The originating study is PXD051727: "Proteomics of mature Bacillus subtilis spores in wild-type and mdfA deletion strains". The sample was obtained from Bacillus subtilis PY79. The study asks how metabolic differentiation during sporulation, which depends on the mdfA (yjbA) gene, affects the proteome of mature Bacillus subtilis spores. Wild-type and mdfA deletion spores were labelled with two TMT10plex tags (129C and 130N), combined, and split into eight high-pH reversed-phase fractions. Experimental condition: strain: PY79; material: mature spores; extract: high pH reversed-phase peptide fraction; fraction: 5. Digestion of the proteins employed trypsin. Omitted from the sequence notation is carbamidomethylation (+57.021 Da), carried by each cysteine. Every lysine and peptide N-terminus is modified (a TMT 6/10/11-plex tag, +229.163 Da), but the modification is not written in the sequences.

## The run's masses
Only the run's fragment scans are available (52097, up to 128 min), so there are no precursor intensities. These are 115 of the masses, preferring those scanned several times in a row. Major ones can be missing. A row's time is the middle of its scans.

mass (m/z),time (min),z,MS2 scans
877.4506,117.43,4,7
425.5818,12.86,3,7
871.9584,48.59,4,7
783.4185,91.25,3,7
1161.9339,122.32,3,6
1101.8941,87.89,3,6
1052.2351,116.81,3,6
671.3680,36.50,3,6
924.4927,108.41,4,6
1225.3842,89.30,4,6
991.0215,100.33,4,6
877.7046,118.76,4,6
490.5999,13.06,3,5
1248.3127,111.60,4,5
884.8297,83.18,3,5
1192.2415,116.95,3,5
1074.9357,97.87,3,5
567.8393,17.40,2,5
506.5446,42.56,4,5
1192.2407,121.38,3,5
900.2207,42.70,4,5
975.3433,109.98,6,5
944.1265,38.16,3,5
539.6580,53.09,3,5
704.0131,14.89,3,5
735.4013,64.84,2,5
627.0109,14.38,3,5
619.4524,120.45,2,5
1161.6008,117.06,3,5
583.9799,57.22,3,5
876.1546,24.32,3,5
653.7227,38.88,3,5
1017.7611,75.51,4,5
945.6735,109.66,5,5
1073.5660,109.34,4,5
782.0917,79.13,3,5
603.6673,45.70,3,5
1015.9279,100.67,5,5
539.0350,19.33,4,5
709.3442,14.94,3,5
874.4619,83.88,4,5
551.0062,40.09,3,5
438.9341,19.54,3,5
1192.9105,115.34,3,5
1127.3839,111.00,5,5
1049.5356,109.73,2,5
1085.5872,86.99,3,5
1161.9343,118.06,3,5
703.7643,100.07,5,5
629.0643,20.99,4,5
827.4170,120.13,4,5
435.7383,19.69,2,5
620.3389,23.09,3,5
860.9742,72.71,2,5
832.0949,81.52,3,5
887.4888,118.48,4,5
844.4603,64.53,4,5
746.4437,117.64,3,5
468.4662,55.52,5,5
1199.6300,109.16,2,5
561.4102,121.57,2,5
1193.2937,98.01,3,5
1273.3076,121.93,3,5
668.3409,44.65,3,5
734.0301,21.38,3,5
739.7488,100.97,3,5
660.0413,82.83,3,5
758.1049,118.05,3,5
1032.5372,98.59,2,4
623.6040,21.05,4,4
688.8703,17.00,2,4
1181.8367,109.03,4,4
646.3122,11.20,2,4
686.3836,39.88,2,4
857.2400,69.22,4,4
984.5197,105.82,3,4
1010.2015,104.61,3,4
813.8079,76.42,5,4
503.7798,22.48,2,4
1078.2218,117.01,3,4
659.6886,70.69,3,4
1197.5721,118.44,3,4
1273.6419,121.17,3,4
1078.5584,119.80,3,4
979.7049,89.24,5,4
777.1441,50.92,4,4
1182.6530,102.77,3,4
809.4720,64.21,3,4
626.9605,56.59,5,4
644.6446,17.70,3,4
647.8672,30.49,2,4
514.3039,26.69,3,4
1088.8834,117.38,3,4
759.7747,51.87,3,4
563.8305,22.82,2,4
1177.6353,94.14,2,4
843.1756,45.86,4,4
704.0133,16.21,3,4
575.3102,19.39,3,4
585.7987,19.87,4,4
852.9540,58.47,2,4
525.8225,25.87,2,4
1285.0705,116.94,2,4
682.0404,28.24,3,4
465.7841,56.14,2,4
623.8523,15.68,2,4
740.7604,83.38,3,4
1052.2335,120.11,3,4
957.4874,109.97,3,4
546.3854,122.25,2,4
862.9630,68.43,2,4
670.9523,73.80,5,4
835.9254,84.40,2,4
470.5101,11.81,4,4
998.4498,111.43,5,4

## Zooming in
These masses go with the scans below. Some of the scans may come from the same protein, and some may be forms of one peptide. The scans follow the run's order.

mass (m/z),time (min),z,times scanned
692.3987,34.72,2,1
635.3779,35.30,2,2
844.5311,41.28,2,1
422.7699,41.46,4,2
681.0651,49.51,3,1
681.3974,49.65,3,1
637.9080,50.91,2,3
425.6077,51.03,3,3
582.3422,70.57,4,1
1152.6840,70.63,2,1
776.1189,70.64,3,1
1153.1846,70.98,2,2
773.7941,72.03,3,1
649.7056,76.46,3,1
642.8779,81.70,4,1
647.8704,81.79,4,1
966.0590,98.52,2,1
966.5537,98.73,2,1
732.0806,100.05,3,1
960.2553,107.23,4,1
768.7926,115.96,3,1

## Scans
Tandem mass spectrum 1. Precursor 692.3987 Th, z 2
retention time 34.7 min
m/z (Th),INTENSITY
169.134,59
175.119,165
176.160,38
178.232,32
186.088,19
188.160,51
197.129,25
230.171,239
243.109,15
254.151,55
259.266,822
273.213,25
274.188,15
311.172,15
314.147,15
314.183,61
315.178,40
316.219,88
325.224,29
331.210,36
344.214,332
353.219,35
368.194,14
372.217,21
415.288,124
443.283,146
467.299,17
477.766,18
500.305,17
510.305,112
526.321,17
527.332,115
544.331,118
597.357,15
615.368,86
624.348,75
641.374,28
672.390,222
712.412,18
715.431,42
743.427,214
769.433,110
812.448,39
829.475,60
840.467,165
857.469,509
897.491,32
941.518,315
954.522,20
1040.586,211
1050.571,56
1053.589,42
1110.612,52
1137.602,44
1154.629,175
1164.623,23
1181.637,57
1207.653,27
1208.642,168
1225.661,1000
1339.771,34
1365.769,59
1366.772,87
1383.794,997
Plausible peptides:
#1 NVTAGANPVGVR [0.99]
Ions assigned: int(PV-CO) at 169.134, y_1 at 175.119, int(AN) at 186.088, int(PV) at 197.129, whole tag at 230.171, int(GAN) at 243.109, int(PVG) at 254.151, y_2 at 274.188, int(NPV) at 311.172, int(AGAN) at 314.147, y_3-NH3 at 314.183, a_1 at 316.219, y_3 at 331.210, b_1 at 344.214, int(PVGV) at 353.219, int(NPVG) at 368.194, a_2 at 415.288, b_2 at 443.283, y_5-NH3 at 510.305, b_3-H2O at 526.321, y_5 at 527.332, b_3 at 544.331, b_4-H2O at 597.357, b_4 at 615.368, y_6-NH3 at 624.348, y_6 at 641.374, b_5 at 672.390, y_7 at 712.412, a_6 at 715.431, b_6 at 743.427, y_8 at 769.433, a_7 at 829.475, y_9 at 840.467, b_7 at 857.469, y_10 at 941.518, b_8 at 954.522, y_11 at 1040.586, b_9 at 1053.589, b_10 at 1110.612, prec at 1383.794

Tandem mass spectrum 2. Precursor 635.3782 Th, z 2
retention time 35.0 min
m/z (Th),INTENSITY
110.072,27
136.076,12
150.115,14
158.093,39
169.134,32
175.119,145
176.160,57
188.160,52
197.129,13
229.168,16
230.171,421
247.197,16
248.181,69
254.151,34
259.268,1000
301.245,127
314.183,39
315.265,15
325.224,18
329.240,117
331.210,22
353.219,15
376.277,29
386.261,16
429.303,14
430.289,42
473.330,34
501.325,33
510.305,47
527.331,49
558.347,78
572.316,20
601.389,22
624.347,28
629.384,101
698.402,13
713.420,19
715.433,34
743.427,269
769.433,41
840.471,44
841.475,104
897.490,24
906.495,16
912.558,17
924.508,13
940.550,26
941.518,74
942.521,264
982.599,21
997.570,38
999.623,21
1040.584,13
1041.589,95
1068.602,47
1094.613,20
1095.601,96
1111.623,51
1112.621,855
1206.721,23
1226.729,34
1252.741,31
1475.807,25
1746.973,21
Relative to scan 1, the neutral mass is about 114.04 Da lighter. The peaks in common include scan 1's y_1, y_3, y_5, y_8 and y_10. Moved by the same mass: scan 1's b_2 to 329.240 (b_1 here), b_3 to 430.289 (b_2 here), b_4 to 501.325 (b_3 here), b_5 to 558.347 (b_4 here), b_6 to 629.384 (b_5 here).
Plausible peptides:
#1 VTAGANPVGVR [0.99]
Ions assigned: y_1-NH3 at 158.093, y_1 at 175.119, whole tag at 230.171, int(PVG) at 254.151, a_1 at 301.245, y_3-NH3 at 314.183, b_1 at 329.240, y_3 at 331.210, int(PVGV) at 353.219, b_2 at 430.289, a_3 at 473.330, b_3 at 501.325, y_5-NH3 at 510.305, y_5 at 527.331, b_4 at 558.347, a_5 at 601.389, y_6-NH3 at 624.347, b_5 at 629.384, a_6 at 715.433, b_6 at 743.427, y_8 at 769.433, y_10 at 941.518

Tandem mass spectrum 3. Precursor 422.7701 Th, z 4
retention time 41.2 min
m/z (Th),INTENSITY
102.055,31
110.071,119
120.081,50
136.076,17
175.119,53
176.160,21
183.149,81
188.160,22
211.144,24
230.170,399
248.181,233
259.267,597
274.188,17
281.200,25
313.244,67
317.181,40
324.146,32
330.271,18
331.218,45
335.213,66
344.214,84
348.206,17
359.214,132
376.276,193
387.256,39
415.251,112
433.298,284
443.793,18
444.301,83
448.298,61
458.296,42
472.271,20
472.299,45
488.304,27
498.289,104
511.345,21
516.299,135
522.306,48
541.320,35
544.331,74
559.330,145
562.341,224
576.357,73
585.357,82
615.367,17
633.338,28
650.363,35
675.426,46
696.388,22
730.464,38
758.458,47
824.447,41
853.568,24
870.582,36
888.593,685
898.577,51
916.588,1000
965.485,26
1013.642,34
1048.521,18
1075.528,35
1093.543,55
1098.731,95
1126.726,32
Plausible peptides:
#1 EISKPIEGK [0.99]
Ions assigned: immonium E at 102.055, whole tag at 230.170, a_1 at 331.218, b_1 at 359.214, y_1 at 376.276, y_2 at 433.298, a_2 at 444.301, b_2 at 472.299, b_3-H2O at 541.320, y_3-H2O at 544.331, b_3 at 559.330, y_3 at 562.341, y_4 at 675.426, a_4 at 888.593, b_4-H2O at 898.577, b_4 at 916.588, b_5 at 1013.642, a_6 at 1098.731, b_6 at 1126.726

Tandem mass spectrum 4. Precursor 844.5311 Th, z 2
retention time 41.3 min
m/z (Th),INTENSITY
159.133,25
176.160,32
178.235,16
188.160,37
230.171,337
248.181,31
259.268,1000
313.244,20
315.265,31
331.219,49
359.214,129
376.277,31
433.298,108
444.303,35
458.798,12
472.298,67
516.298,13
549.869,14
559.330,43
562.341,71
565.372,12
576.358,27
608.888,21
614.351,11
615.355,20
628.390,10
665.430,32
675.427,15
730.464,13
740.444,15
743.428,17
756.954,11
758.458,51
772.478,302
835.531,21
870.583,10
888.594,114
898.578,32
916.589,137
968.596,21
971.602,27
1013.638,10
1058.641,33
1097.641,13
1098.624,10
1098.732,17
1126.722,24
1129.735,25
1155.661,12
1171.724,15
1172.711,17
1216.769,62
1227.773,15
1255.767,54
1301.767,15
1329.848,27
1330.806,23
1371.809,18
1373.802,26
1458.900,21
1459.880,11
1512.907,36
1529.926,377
The same neutral mass as scan 3, in a different charge state and at about the same time. Recurring here: that scan's b_3, b_4, b_5, b_6, y_1, y_2, y_3 and y_4.
Plausible peptides:
#1 EISKPIEGK [0.99]
Ions assigned: whole tag at 230.171, a_1 at 331.219, b_1 at 359.214, y_1 at 376.277, y_2 at 433.298, a_2 at 444.303, b_4++ at 458.798, b_2 at 472.298, b_3 at 559.330, y_3 at 562.341, y_6++ at 565.372, y_7++ at 608.888, b_7++ at 628.390, y_8++ at 665.430, y_4 at 675.427, y_5 at 772.478, prec-H2O++ at 835.531, a_4 at 888.594, b_4-H2O at 898.578, b_4 at 916.589, b_5 at 1013.638, a_6 at 1098.732, b_6 at 1126.722, y_6 at 1129.735, y_7 at 1216.769, a_7 at 1227.773, b_7 at 1255.767, y_8 at 1329.848

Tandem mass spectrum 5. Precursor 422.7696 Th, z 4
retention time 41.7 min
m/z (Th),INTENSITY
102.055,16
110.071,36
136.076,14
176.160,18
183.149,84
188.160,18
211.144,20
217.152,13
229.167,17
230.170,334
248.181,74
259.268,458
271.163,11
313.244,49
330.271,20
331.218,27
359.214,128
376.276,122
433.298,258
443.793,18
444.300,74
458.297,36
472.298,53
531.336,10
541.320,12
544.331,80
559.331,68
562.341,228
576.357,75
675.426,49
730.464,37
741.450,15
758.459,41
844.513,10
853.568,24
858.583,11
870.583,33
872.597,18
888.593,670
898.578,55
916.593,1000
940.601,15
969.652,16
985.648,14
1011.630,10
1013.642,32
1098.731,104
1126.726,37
Same neutral mass as scan 4, at another charge and at about the same time. Recurring here: that scan's b_3, b_4, b_5, b_6, y_1, y_2, y_3 and y_4.
Plausible peptides:
#1 EISKPIEGK [0.99]
Ions assigned: immonium E at 102.055, int(PI-CO) at 183.149, int(PI) at 211.144, y_2++ at 217.152, whole tag at 230.170, a_1 at 331.218, b_1 at 359.214, y_1 at 376.276, y_2 at 433.298, a_2 at 444.300, b_2 at 472.298, a_3 at 531.336, b_3-H2O at 541.320, y_3-H2O at 544.331, b_3 at 559.331, y_3 at 562.341, y_4 at 675.426, a_4 at 888.593, b_4-H2O at 898.578, b_4 at 916.593, a_5 at 985.648, b_5 at 1013.642, a_6 at 1098.731, b_6 at 1126.726

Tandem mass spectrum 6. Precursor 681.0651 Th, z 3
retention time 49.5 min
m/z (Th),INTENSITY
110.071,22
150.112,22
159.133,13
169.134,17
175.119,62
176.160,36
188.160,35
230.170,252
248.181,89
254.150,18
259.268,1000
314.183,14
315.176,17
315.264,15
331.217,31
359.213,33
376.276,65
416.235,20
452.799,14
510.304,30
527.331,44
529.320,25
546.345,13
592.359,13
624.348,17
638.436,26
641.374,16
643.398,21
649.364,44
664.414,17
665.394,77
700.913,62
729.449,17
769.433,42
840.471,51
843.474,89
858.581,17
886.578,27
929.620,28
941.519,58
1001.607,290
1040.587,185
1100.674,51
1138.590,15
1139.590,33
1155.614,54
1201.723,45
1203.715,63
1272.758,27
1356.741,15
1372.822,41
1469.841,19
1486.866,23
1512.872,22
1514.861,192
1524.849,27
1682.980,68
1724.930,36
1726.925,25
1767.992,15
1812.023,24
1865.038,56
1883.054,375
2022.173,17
Compared with scan 1, the neutral mass is about 657.39 Da heavier. Recurring here: that scan's y_1, y_5, y_6, y_8, y_9, y_10 and y_11. Shifted by that mass: that scan's b_1 to 1001.607 (b_5 here), b_2 to 1100.674 (b_6 here), b_3 to 1201.723 (b_7 here), b_4 to 1272.758 (b_8 here), b_7 to 1514.861 (b_11 here).
Plausible peptides:
#1 EGLKN[Deamidated]VTAGANPVGVR [0.99]
Ions assigned: y_1 at 175.119, whole tag at 230.170, int(PVG) at 254.150, y_3-NH3 at 314.183, a_1 at 331.217, b_1 at 359.213, b_2 at 416.235, y_5-NH3 at 510.304, y_5 at 527.331, b_3 at 529.320, b_7-H2O++ at 592.359, y_6-NH3 at 624.348, y_6 at 641.374, int(GLKN[Deamidated]) at 643.398, b_9++ at 665.394, b_10++ at 700.913, y_8 at 769.433, y_9 at 840.471, a_4 at 858.581, b_4 at 886.578, y_10 at 941.519, b_5 at 1001.607, y_11 at 1040.587, b_6 at 1100.674, y_12-NH3 at 1138.590, y_12 at 1155.614, b_7 at 1201.723, b_8 at 1272.758, a_11 at 1486.866, y_13 at 1512.872, b_11 at 1514.861, y_15 at 1682.980, b_14 at 1767.992

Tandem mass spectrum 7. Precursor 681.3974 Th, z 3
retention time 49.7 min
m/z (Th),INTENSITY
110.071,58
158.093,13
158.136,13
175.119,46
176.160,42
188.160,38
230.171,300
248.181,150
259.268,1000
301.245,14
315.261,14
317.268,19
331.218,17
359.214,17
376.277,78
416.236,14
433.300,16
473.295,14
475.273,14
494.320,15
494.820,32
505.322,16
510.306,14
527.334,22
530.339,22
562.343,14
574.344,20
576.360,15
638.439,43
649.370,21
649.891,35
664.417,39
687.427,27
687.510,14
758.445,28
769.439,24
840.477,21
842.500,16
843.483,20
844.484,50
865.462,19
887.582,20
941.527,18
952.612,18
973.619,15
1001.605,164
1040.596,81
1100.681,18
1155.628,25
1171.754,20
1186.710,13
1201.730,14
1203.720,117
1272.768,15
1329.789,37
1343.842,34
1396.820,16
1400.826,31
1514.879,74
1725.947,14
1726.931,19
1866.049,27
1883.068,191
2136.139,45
Plausible peptides:
#1 EGLKN[Deamidated]VTAGANPVGVR with an M+1 precursor [0.85]
Ions assigned: y_1-NH3 at 158.093, y_1 at 175.119, whole tag at 230.171, a_1 at 331.218, b_1 at 359.214, b_2 at 416.236, y_5-NH3 at 510.306, y_5 at 527.334, y_8 at 769.439, y_9 at 840.477, y_10 at 941.527, a_5 at 973.619, b_5 at 1001.605, y_11 at 1040.596, b_6 at 1100.681, y_12 at 1155.628, b_7 at 1201.730, b_8 at 1272.768, b_9 at 1329.789, b_10 at 1400.826, b_11 at 1514.879

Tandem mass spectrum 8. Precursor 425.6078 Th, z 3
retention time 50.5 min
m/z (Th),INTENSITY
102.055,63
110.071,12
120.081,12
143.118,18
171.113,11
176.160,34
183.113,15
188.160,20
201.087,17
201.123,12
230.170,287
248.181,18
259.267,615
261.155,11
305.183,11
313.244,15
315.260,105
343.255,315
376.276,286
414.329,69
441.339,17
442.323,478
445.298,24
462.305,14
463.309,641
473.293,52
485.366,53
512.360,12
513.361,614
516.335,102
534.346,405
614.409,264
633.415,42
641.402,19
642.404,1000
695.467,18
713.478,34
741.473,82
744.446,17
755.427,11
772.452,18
Plausible peptides:
#1 LVAEVASK [0.99]
Ions assigned: immonium E at 102.055, int(VA-CO) at 143.118, int(VA) at 171.113, int(AE) at 201.087, whole tag at 230.170, a_1 at 315.260, b_1 at 343.255, y_1 at 376.276, a_2 at 414.329, b_2 at 442.323, y_2-H2O at 445.298, y_2 at 463.309, a_3 at 485.366, b_3 at 513.361, y_3-H2O at 516.335, y_3 at 534.346, a_4 at 614.409, y_4 at 633.415, b_4 at 642.404, a_5 at 713.478, b_5 at 741.473, y_5-H2O at 744.446

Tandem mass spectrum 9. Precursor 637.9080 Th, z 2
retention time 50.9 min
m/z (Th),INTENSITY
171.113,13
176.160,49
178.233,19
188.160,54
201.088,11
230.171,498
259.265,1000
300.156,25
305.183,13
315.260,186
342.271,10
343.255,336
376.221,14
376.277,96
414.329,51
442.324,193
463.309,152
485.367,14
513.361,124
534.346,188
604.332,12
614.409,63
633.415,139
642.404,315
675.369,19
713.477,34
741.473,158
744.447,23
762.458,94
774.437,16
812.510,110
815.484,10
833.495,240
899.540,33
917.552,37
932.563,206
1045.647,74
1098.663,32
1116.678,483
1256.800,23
The same neutral mass as scan 8, in a different charge state and at about the same time. The peaks in common include scan 8's b_2, b_3, b_4, b_5, y_1, y_2, y_3 and y_4.
Plausible peptides:
#1 LVAEVASK [0.99]
Ions assigned: int(VA) at 171.113, int(AE) at 201.088, whole tag at 230.171, int(VAE) at 300.156, a_1 at 315.260, b_1 at 343.255, y_1 at 376.277, a_2 at 414.329, b_2 at 442.324, y_2 at 463.309, a_3 at 485.367, b_3 at 513.361, y_3 at 534.346, a_4 at 614.409, y_4 at 633.415, b_4 at 642.404, a_5 at 713.477, b_5 at 741.473, y_5-H2O at 744.447, y_5 at 762.458, b_6 at 812.510, y_6-H2O at 815.484, y_6 at 833.495, b_7 at 899.540, y_7 at 932.563

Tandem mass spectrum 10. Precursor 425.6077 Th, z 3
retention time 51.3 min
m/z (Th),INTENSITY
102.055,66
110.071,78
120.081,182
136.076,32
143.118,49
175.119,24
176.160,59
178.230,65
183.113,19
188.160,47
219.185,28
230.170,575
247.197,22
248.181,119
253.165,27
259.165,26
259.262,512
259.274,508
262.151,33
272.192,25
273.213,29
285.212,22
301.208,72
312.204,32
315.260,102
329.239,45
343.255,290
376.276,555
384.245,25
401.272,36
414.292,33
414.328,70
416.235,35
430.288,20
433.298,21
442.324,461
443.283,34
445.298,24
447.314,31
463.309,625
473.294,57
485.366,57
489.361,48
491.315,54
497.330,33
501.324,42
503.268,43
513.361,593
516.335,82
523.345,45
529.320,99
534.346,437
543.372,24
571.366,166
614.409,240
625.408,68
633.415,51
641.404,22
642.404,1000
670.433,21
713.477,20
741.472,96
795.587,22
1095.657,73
Same neutral mass as scan 9, at another charge and at about the same time. The peaks in common include that scan's b_2, b_3, b_4, b_5, y_1, y_2, y_3 and y_4.
Plausible peptides:
#1 LVAEVASK [0.99]
Ions assigned: immonium E at 102.055, whole tag at 230.170, y_3-NH3++ at 259.165, a_1 at 315.260, b_1 at 343.255, y_1 at 376.276, a_2 at 414.328, b_2 at 442.324, y_2-H2O at 445.298, y_2 at 463.309, a_3 at 485.366, b_3 at 513.361, y_3-H2O at 516.335, y_3 at 534.346, a_4 at 614.409, y_4 at 633.415, b_4 at 642.404, a_5 at 713.477, b_5 at 741.472

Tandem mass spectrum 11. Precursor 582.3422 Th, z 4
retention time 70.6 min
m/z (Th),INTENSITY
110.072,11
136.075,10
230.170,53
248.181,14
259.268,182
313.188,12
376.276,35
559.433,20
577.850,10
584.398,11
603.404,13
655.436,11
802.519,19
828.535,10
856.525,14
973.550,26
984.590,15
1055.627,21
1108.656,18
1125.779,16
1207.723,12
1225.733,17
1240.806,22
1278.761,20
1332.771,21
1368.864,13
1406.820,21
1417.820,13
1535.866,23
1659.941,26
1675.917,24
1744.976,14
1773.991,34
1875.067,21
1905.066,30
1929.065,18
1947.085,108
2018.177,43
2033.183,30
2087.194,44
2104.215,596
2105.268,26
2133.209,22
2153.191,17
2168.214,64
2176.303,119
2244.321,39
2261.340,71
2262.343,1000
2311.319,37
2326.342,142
Plausible peptides:
#1 KGM[Oxidation]EQAVAVAIENLK plus a sodium ion in place of a proton (+21.982 Da), site not determined [0.40]
Ions assigned: whole tag at 230.170, y_1 at 376.276, a_1 at 559.433, y_3 at 603.404, b_4-CH4SO at 856.525, b_5-CH4SO at 984.590, b_6-CH4SO at 1055.627, y_8 at 1108.656, y_9 at 1207.723, b_8-CH4SO at 1225.733, y_10 at 1278.761, y_11 at 1406.820, y_12 at 1535.866, b_12-CH4SO at 1659.941, y_14-CH4SO at 1675.917, b_13-CH4SO at 1773.991, prec at 2326.342

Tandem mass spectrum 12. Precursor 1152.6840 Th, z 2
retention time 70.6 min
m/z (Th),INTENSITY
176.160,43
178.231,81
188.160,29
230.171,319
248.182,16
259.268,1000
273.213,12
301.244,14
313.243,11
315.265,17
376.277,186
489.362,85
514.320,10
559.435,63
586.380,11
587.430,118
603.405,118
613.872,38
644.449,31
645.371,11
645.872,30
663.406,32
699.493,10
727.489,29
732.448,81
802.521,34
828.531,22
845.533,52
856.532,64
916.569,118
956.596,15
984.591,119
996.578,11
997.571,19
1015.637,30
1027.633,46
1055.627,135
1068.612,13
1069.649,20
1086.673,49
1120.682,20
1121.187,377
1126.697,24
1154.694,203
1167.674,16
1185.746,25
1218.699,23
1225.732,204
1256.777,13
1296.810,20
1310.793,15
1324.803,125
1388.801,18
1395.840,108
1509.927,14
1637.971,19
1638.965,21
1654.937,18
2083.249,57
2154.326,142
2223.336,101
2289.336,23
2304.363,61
Plausible peptides:
#1 KGM[Oxidation]EQAVAVAIENLK [0.99]
Ions assigned: whole tag at 230.171, y_1 at 376.277, y_2 at 489.362, a_1 at 559.435, y_3-NH3 at 586.380, b_1 at 587.430, y_3 at 603.405, b_2 at 644.449, b_8++ at 645.371, b_3-CH4SO at 727.489, y_4 at 732.448, y_5 at 845.533, b_4-CH4SO at 856.532, y_6 at 916.569, b_5-CH4SO at 984.591, y_7 at 1015.637, b_6-CH4SO at 1055.627, y_8-NH3 at 1069.649, y_8 at 1086.673, prec-CH4SO++ at 1120.682, b_7-CH4SO at 1154.694, y_9 at 1185.746, b_7 at 1218.699, b_8-CH4SO at 1225.732, y_10 at 1256.777, b_9-CH4SO at 1324.803, b_9 at 1388.801, b_10-CH4SO at 1395.840, b_12-CH4SO at 1637.971, b_12-CH4SO iso1 at 1638.965, prec at 2304.363

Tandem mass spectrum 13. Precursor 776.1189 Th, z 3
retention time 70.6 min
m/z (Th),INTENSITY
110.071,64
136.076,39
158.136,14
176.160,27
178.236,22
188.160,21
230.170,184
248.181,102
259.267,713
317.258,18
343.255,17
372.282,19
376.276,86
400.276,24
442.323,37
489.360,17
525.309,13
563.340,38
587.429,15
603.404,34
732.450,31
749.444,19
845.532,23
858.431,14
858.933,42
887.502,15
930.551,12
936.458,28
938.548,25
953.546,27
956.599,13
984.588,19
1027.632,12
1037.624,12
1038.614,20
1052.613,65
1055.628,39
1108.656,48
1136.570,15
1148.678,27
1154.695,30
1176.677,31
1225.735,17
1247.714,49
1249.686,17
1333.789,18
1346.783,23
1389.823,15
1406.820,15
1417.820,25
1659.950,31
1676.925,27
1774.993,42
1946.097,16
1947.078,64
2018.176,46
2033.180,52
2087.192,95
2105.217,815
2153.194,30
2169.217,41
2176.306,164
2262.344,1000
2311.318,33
Plausible peptides: no reliable match

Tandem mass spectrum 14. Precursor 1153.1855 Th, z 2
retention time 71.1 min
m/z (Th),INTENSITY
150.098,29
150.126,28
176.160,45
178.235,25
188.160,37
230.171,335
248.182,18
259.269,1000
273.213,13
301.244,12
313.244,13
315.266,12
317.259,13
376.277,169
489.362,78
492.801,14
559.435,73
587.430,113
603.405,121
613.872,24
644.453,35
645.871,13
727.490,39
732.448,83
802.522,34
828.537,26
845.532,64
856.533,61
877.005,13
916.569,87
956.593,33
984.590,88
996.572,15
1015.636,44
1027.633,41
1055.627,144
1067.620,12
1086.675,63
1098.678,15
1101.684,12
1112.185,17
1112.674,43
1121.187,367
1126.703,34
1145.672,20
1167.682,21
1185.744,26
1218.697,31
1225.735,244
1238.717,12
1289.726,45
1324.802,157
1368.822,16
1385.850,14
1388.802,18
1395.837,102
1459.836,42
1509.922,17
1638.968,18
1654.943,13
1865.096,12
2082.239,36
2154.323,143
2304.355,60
Plausible peptides:
#1 KGM[Oxidation]EQAVAVAIENLK with an M+1 precursor [0.99]
Ions assigned: whole tag at 230.171, y_1 at 376.277, y_2 at 489.362, a_1 at 559.435, b_1 at 587.430, y_3 at 603.405, b_2 at 644.453, b_3-CH4SO at 727.490, y_4 at 732.448, y_5 at 845.532, b_4-CH4SO at 856.533, y_6 at 916.569, b_5-CH4SO at 984.590, y_7 at 1015.636, b_6-CH4SO at 1055.627, y_8 at 1086.675, y_9 at 1185.744, b_7 at 1218.697, b_8-CH4SO at 1225.735, b_8 at 1289.726, b_9-CH4SO at 1324.802, b_9 at 1388.802, b_10-CH4SO at 1395.837, b_10 at 1459.836, b_14-CH4SO at 1865.096, prec at 2304.355

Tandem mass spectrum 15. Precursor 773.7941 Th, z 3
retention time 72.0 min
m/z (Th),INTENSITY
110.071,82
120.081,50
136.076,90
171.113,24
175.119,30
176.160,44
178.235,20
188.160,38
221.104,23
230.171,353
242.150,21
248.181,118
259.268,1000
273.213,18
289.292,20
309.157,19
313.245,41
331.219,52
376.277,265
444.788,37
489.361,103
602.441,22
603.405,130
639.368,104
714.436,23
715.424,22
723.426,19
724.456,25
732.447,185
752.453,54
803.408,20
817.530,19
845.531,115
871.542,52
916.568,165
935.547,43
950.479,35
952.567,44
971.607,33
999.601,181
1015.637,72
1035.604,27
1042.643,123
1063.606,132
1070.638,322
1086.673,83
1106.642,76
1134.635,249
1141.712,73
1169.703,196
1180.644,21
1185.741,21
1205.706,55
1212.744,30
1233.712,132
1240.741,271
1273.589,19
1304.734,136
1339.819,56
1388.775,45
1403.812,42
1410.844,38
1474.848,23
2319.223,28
Plausible peptides:
#1 KGMEQ[Deamidated]TVAVAIENLK [0.90]
Ions assigned: whole tag at 230.171, int(AVA) at 242.150, y_1 at 376.277, y_2 at 489.361, y_3 at 603.405, y_4-H2O at 714.436, y_4-NH3 at 715.424, y_4 at 732.447, y_5 at 845.531, y_6 at 916.568, y_7 at 1015.637, y_8 at 1086.673, b_6 at 1134.635, y_9 at 1185.741, b_8 at 1304.734, b_9 at 1403.812, b_10 at 1474.848

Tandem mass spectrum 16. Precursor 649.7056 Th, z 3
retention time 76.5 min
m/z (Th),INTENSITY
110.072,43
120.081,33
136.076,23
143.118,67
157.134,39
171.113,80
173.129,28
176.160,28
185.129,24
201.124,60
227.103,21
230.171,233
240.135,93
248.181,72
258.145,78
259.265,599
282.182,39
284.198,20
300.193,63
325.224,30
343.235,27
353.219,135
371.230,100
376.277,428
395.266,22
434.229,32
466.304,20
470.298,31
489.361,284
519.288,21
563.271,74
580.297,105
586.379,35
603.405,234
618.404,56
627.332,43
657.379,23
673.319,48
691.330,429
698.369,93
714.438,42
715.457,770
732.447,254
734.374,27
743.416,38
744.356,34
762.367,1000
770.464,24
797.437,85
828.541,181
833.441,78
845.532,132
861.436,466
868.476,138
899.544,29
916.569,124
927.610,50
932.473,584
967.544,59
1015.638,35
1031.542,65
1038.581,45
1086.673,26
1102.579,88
Compared with scan 12, this peptide measures about 357.26 Da lighter. Shared peaks include that scan's y_1, y_2, y_3, y_4, y_5, y_6, y_7 and y_8. Shifted by that mass: that scan's b_7 to 861.436 (b_6 here), b_9 to 1031.542 (b_8 here).
Plausible peptides:
#1 GM[Oxidation]EQAVAVAIENLK [0.99]
Ions assigned: int(AV-CO) at 143.118, int(AI-CO) at 157.134, int(AV) at 171.113, int(AI) at 185.129, whole tag at 230.171, int(VAI) at 284.198, y_1 at 376.277, b_2 at 434.229, y_2 at 489.361, b_3 at 563.271, y_3-NH3 at 586.379, y_3 at 603.405, b_4-CH4SO at 627.332, b_4-H2O at 673.319, b_4 at 691.330, b_5-CH4SO at 698.369, y_4-H2O at 714.438, y_4 at 732.447, a_5 at 734.374, b_5-H2O at 744.356, b_5 at 762.367, b_6-CH4SO at 797.437, a_6 at 833.441, y_5 at 845.532, b_6 at 861.436, b_7-CH4SO at 868.476, y_6-NH3 at 899.544, y_6 at 916.569, b_7 at 932.473, b_8-CH4SO at 967.544, y_7 at 1015.638, b_8 at 1031.542, b_9-CH4SO at 1038.581, y_8 at 1086.673, b_9 at 1102.579

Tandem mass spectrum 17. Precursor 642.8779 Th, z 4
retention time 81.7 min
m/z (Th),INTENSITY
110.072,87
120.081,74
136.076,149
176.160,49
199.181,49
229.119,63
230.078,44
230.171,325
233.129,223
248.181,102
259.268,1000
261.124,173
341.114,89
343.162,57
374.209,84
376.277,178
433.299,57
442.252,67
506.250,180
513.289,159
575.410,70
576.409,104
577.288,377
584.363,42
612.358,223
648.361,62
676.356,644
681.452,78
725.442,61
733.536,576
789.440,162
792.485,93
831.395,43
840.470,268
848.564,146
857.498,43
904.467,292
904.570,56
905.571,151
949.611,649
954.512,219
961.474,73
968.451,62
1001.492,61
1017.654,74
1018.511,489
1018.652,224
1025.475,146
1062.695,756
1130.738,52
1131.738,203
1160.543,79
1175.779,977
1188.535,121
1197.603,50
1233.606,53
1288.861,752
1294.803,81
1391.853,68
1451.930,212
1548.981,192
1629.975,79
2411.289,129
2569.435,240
Plausible peptides:
#1 M[Oxidation]EAVLDNPYILITDKK with an M+2 precursor [0.99]
Ions assigned: immonium Y at 136.076, int(LD) at 229.119, int(DN) at 230.078, whole tag at 230.171, int(PY-CO) at 233.129, int(PY) at 261.124, int(LDN) at 343.162, int(PYI) at 374.209, y_1 at 376.277, b_2-CH4SO at 442.252, b_2 at 506.250, b_3-CH4SO at 513.289, b_3 at 577.288, b_4-CH4SO at 612.358, a_4 at 648.361, b_4 at 676.356, b_5-CH4SO at 725.442, y_2 at 733.536, b_5 at 789.440, b_6-CH4SO at 840.470, y_3 at 848.564, b_6 at 904.467, y_4 at 949.611, b_7-CH4SO at 954.512, b_7-NH3 at 1001.492, b_7 at 1018.511, y_5 at 1062.695, y_6 at 1175.779, y_7 at 1288.861, y_8 at 1451.930, y_9 at 1548.981

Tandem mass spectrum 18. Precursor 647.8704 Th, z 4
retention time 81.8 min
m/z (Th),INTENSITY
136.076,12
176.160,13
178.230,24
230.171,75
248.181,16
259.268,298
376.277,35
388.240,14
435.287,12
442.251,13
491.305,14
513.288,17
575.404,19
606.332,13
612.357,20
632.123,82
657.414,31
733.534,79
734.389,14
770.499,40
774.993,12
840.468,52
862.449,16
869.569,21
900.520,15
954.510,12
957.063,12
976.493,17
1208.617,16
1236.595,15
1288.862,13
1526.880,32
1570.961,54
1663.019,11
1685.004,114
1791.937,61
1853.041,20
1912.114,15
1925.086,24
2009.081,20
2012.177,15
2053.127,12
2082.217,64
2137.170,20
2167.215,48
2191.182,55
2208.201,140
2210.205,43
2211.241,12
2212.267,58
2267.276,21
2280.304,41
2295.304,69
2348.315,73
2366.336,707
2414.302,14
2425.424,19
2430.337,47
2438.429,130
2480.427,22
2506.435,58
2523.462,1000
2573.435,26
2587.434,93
Plausible peptides:
#1 M[Oxidation]EAVLDNPYILITDKK with a sodium ion in place of a proton (+21.982 Da); the site is not settled [0.40]
Ions assigned: immonium Y at 136.076, whole tag at 230.171, y_1 at 376.277, b_2-CH4SO at 442.251, b_3-CH4SO at 513.288, b_4-CH4SO at 612.357, y_2 at 733.534, y_9++ at 774.993, b_6-CH4SO at 862.449, y_11++ at 900.520, y_12++ at 957.063, b_7-CH4SO at 976.493, y_7 at 1288.862, y_10 at 1663.019, b_14-CH4SO at 1791.937, y_13 at 2012.177, y_15 at 2212.267

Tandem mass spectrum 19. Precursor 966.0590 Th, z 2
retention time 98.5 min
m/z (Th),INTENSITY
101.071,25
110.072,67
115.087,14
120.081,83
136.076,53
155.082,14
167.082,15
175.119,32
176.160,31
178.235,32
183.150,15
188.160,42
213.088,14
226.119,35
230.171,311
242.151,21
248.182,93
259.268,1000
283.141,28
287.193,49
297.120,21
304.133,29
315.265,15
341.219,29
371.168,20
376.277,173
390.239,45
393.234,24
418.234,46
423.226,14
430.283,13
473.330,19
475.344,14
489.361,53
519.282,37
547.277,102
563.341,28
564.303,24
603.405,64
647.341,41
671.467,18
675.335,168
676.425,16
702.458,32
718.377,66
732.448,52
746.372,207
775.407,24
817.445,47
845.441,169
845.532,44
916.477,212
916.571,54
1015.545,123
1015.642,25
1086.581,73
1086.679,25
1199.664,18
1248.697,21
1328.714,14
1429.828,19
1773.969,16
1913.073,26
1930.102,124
Compared with scan 16, the neutral mass is about 15.99 Da lighter. The peaks in common include scan 16's y_1, y_2, y_3, y_4, y_5, y_6, y_7 and y_8. Moved by the same mass: scan 16's b_2 to 418.234, b_3 to 547.277, b_4 to 675.335, b_5 to 746.372, b_6 to 845.441.
Plausible peptides:
#1 GMEQAVAVAIENLK [0.99]
Ions assigned: immonium Q at 101.071, whole tag at 230.171, int(AVA) at 242.151, b_1 at 287.193, int(AVAV) at 341.219, y_1 at 376.277, a_2 at 390.239, b_2 at 418.234, y_2 at 489.361, a_3 at 519.282, b_3 at 547.277, y_3 at 603.405, a_4 at 647.341, b_4 at 675.335, a_5 at 718.377, y_4 at 732.448, b_5 at 746.372, a_6 at 817.445, b_6 at 845.441, y_5 at 845.532, b_7 at 916.477, y_6 at 916.571, b_8 at 1015.545, y_7 at 1015.642, b_9 at 1086.581, y_8 at 1086.679, b_10 at 1199.664, b_11 at 1328.714

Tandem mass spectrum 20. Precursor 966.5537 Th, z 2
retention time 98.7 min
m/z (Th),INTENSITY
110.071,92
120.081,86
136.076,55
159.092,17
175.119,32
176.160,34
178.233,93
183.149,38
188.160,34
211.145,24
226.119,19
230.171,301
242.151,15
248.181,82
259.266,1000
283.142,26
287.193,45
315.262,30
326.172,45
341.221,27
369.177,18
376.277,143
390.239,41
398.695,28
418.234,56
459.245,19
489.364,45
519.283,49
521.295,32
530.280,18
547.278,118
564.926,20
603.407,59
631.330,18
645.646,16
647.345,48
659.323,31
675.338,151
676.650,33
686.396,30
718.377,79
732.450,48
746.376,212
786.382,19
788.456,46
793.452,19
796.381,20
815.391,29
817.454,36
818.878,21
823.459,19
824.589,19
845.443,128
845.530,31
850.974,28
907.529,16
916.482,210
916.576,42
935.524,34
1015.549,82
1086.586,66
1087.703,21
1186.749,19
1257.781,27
Plausible peptides:
#1 GMEQAVAVAIENLK with an M+1 precursor [0.99]
Ions assigned: whole tag at 230.171, int(AVA) at 242.151, b_1 at 287.193, int(AVAV) at 341.221, y_1 at 376.277, a_2 at 390.239, b_2 at 418.234, y_2 at 489.364, a_3 at 519.283, b_3 at 547.278, y_3 at 603.407, a_4 at 647.345, b_4 at 675.338, a_5 at 718.377, y_4 at 732.450, b_5 at 746.376, a_6 at 817.454, b_6 at 845.443, y_5 at 845.530, b_7 at 916.482, y_6 at 916.576, b_8 at 1015.549, b_9 at 1086.586

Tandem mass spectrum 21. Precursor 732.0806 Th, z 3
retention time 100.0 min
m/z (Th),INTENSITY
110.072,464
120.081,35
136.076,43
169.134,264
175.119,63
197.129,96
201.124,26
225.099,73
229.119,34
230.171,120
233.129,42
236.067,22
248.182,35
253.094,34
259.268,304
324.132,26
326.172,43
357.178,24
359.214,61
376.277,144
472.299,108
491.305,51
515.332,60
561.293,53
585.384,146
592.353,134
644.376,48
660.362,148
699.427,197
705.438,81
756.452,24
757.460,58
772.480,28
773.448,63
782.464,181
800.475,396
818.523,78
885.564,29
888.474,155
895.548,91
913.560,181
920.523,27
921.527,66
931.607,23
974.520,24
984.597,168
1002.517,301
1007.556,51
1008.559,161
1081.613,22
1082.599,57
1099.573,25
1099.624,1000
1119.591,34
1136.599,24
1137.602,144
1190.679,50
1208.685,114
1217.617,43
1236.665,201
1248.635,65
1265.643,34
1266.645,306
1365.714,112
Plausible peptides:
#1 MEAVLDNPYILITDK with an M+1 precursor [0.99]
Ions assigned: immonium Y at 136.076, whole tag at 230.171, y_1 at 376.277, y_2 at 491.305, b_3 at 561.293, y_3 at 592.353, y_9-H2O++ at 644.376, b_4 at 660.362, y_4 at 705.438, b_5 at 773.448, y_5 at 818.523, b_6 at 888.474, y_6 at 931.607, a_7 at 974.520, b_7 at 1002.517, b_8 at 1099.573

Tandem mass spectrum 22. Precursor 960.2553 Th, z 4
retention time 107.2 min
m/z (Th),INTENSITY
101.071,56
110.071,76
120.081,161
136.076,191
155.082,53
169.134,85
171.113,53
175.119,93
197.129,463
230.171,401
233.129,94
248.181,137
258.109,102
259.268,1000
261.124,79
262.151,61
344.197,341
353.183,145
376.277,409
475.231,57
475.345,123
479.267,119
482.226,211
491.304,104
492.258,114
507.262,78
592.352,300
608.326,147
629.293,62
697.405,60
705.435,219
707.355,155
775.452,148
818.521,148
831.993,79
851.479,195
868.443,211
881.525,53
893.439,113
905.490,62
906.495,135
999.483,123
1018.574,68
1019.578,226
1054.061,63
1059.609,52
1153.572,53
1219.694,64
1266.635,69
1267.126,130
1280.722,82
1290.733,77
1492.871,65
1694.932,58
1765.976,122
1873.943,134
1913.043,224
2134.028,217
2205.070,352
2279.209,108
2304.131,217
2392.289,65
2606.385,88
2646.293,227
Plausible peptides:
#1 GYASPYMVTDSDKMEAVLDNPYILITDK with an M+1 precursor [0.98]
Ions assigned: immonium Y at 136.076, whole tag at 230.171, y_1 at 376.277, y_2 at 491.304, y_3 at 592.352, b_4 at 608.326, y_4 at 705.435, y_5 at 818.521, b_6 at 868.443, b_7 at 999.483, b_19++ at 1266.635, b_19++ iso1 at 1267.126, b_13 at 1873.943, b_15 at 2134.028, b_16 at 2205.070, b_17 at 2304.131, b_20 at 2646.293

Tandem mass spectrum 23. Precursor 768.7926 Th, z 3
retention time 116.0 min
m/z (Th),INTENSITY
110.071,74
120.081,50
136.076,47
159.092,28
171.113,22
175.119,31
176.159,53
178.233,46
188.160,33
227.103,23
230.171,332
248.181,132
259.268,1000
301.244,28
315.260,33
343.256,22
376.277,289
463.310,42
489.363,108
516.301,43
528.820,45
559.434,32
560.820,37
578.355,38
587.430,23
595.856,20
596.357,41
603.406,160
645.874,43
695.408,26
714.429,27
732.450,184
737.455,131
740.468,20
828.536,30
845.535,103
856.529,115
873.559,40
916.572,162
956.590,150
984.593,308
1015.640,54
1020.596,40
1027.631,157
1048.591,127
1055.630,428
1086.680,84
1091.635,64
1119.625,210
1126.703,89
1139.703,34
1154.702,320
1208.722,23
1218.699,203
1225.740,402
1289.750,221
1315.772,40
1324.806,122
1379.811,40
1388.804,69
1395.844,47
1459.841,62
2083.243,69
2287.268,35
Same neutral mass as scan 12, in a different charge state, but 45 min later. Recurring here: scan 12's y_1, y_2, y_3, y_4, y_5, y_6, y_7 and y_8.
Plausible peptides:
#1 KGM[Oxidation]EQAVAVAIENLK [0.99]
Ions assigned: whole tag at 230.171, y_1 at 376.277, y_2 at 489.363, a_1 at 559.434, b_1 at 587.430, y_3 at 603.406, y_4 at 732.450, y_5 at 845.535, b_4-CH4SO at 856.529, y_6 at 916.572, b_5-CH4SO at 984.593, y_7 at 1015.640, a_5 at 1020.596, b_5 at 1048.591, b_6-CH4SO at 1055.630, y_8 at 1086.680, a_6 at 1091.635, b_6 at 1119.625, b_7-CH4SO at 1154.702, b_7 at 1218.699, b_8-CH4SO at 1225.740, b_9-CH4SO at 1324.806, b_9 at 1388.804, b_10-CH4SO at 1395.844, b_10 at 1459.841

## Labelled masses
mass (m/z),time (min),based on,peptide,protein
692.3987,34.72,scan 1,NVTAGANPVGVR,groEL
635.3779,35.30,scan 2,VTAGANPVGVR,groEL
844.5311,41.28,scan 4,EISKPIEGK,groEL
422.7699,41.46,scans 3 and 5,EISKPIEGK,groEL
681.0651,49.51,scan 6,EGLKN[Deamidated]VTAGANPVGVR,groEL
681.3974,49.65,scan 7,EGLKN[Deamidated]VTAGANPVGVR with an M+1 precursor,groEL
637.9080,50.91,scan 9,LVAEVASK,groEL
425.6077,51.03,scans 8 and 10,LVAEVASK,groEL
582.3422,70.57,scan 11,KGM[Oxidation]EQAVAVAIENLK + a sodium ion in place of a proton (+21.982 Da) (site open) (only a guess),"groEL, if the peptide is right"
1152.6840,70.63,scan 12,KGM[Oxidation]EQAVAVAIENLK,groEL
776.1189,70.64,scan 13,unknown,-
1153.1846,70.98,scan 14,KGM[Oxidation]EQAVAVAIENLK with an M+1 precursor,groEL
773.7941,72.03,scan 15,KGMEQ[Deamidated]TVAVAIENLK,a variant or close relative of groEL
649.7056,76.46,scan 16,GM[Oxidation]EQAVAVAIENLK,groEL
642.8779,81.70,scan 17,M[Oxidation]EAVLDNPYILITDKK with an M+2 precursor,groEL
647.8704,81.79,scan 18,M[Oxidation]EAVLDNPYILITDKK + a sodium ion in place of a proton (+21.982 Da) (site open) (only a guess),"groEL, if the peptide is right"
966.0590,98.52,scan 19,GMEQAVAVAIENLK,groEL
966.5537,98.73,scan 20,GMEQAVAVAIENLK with an M+1 precursor,groEL
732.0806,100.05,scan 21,MEAVLDNPYILITDK with an M+1 precursor,groEL
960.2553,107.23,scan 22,GYASPYMVTDSDKMEAVLDNPYILITDK with an M+1 precursor,groEL
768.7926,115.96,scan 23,KGM[Oxidation]EQAVAVAIENLK,groEL

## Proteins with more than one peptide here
- Scans 1, 2, 3, 4, 5, 6, 7, 8, 9, 10, 12, 14, 15, 16, 17, 19, 20, 21, 22 and 23: 11 peptides of Chaperonin GroEL (groEL, P28598) or of its close relatives. Scans 11 and 18 may belong here too.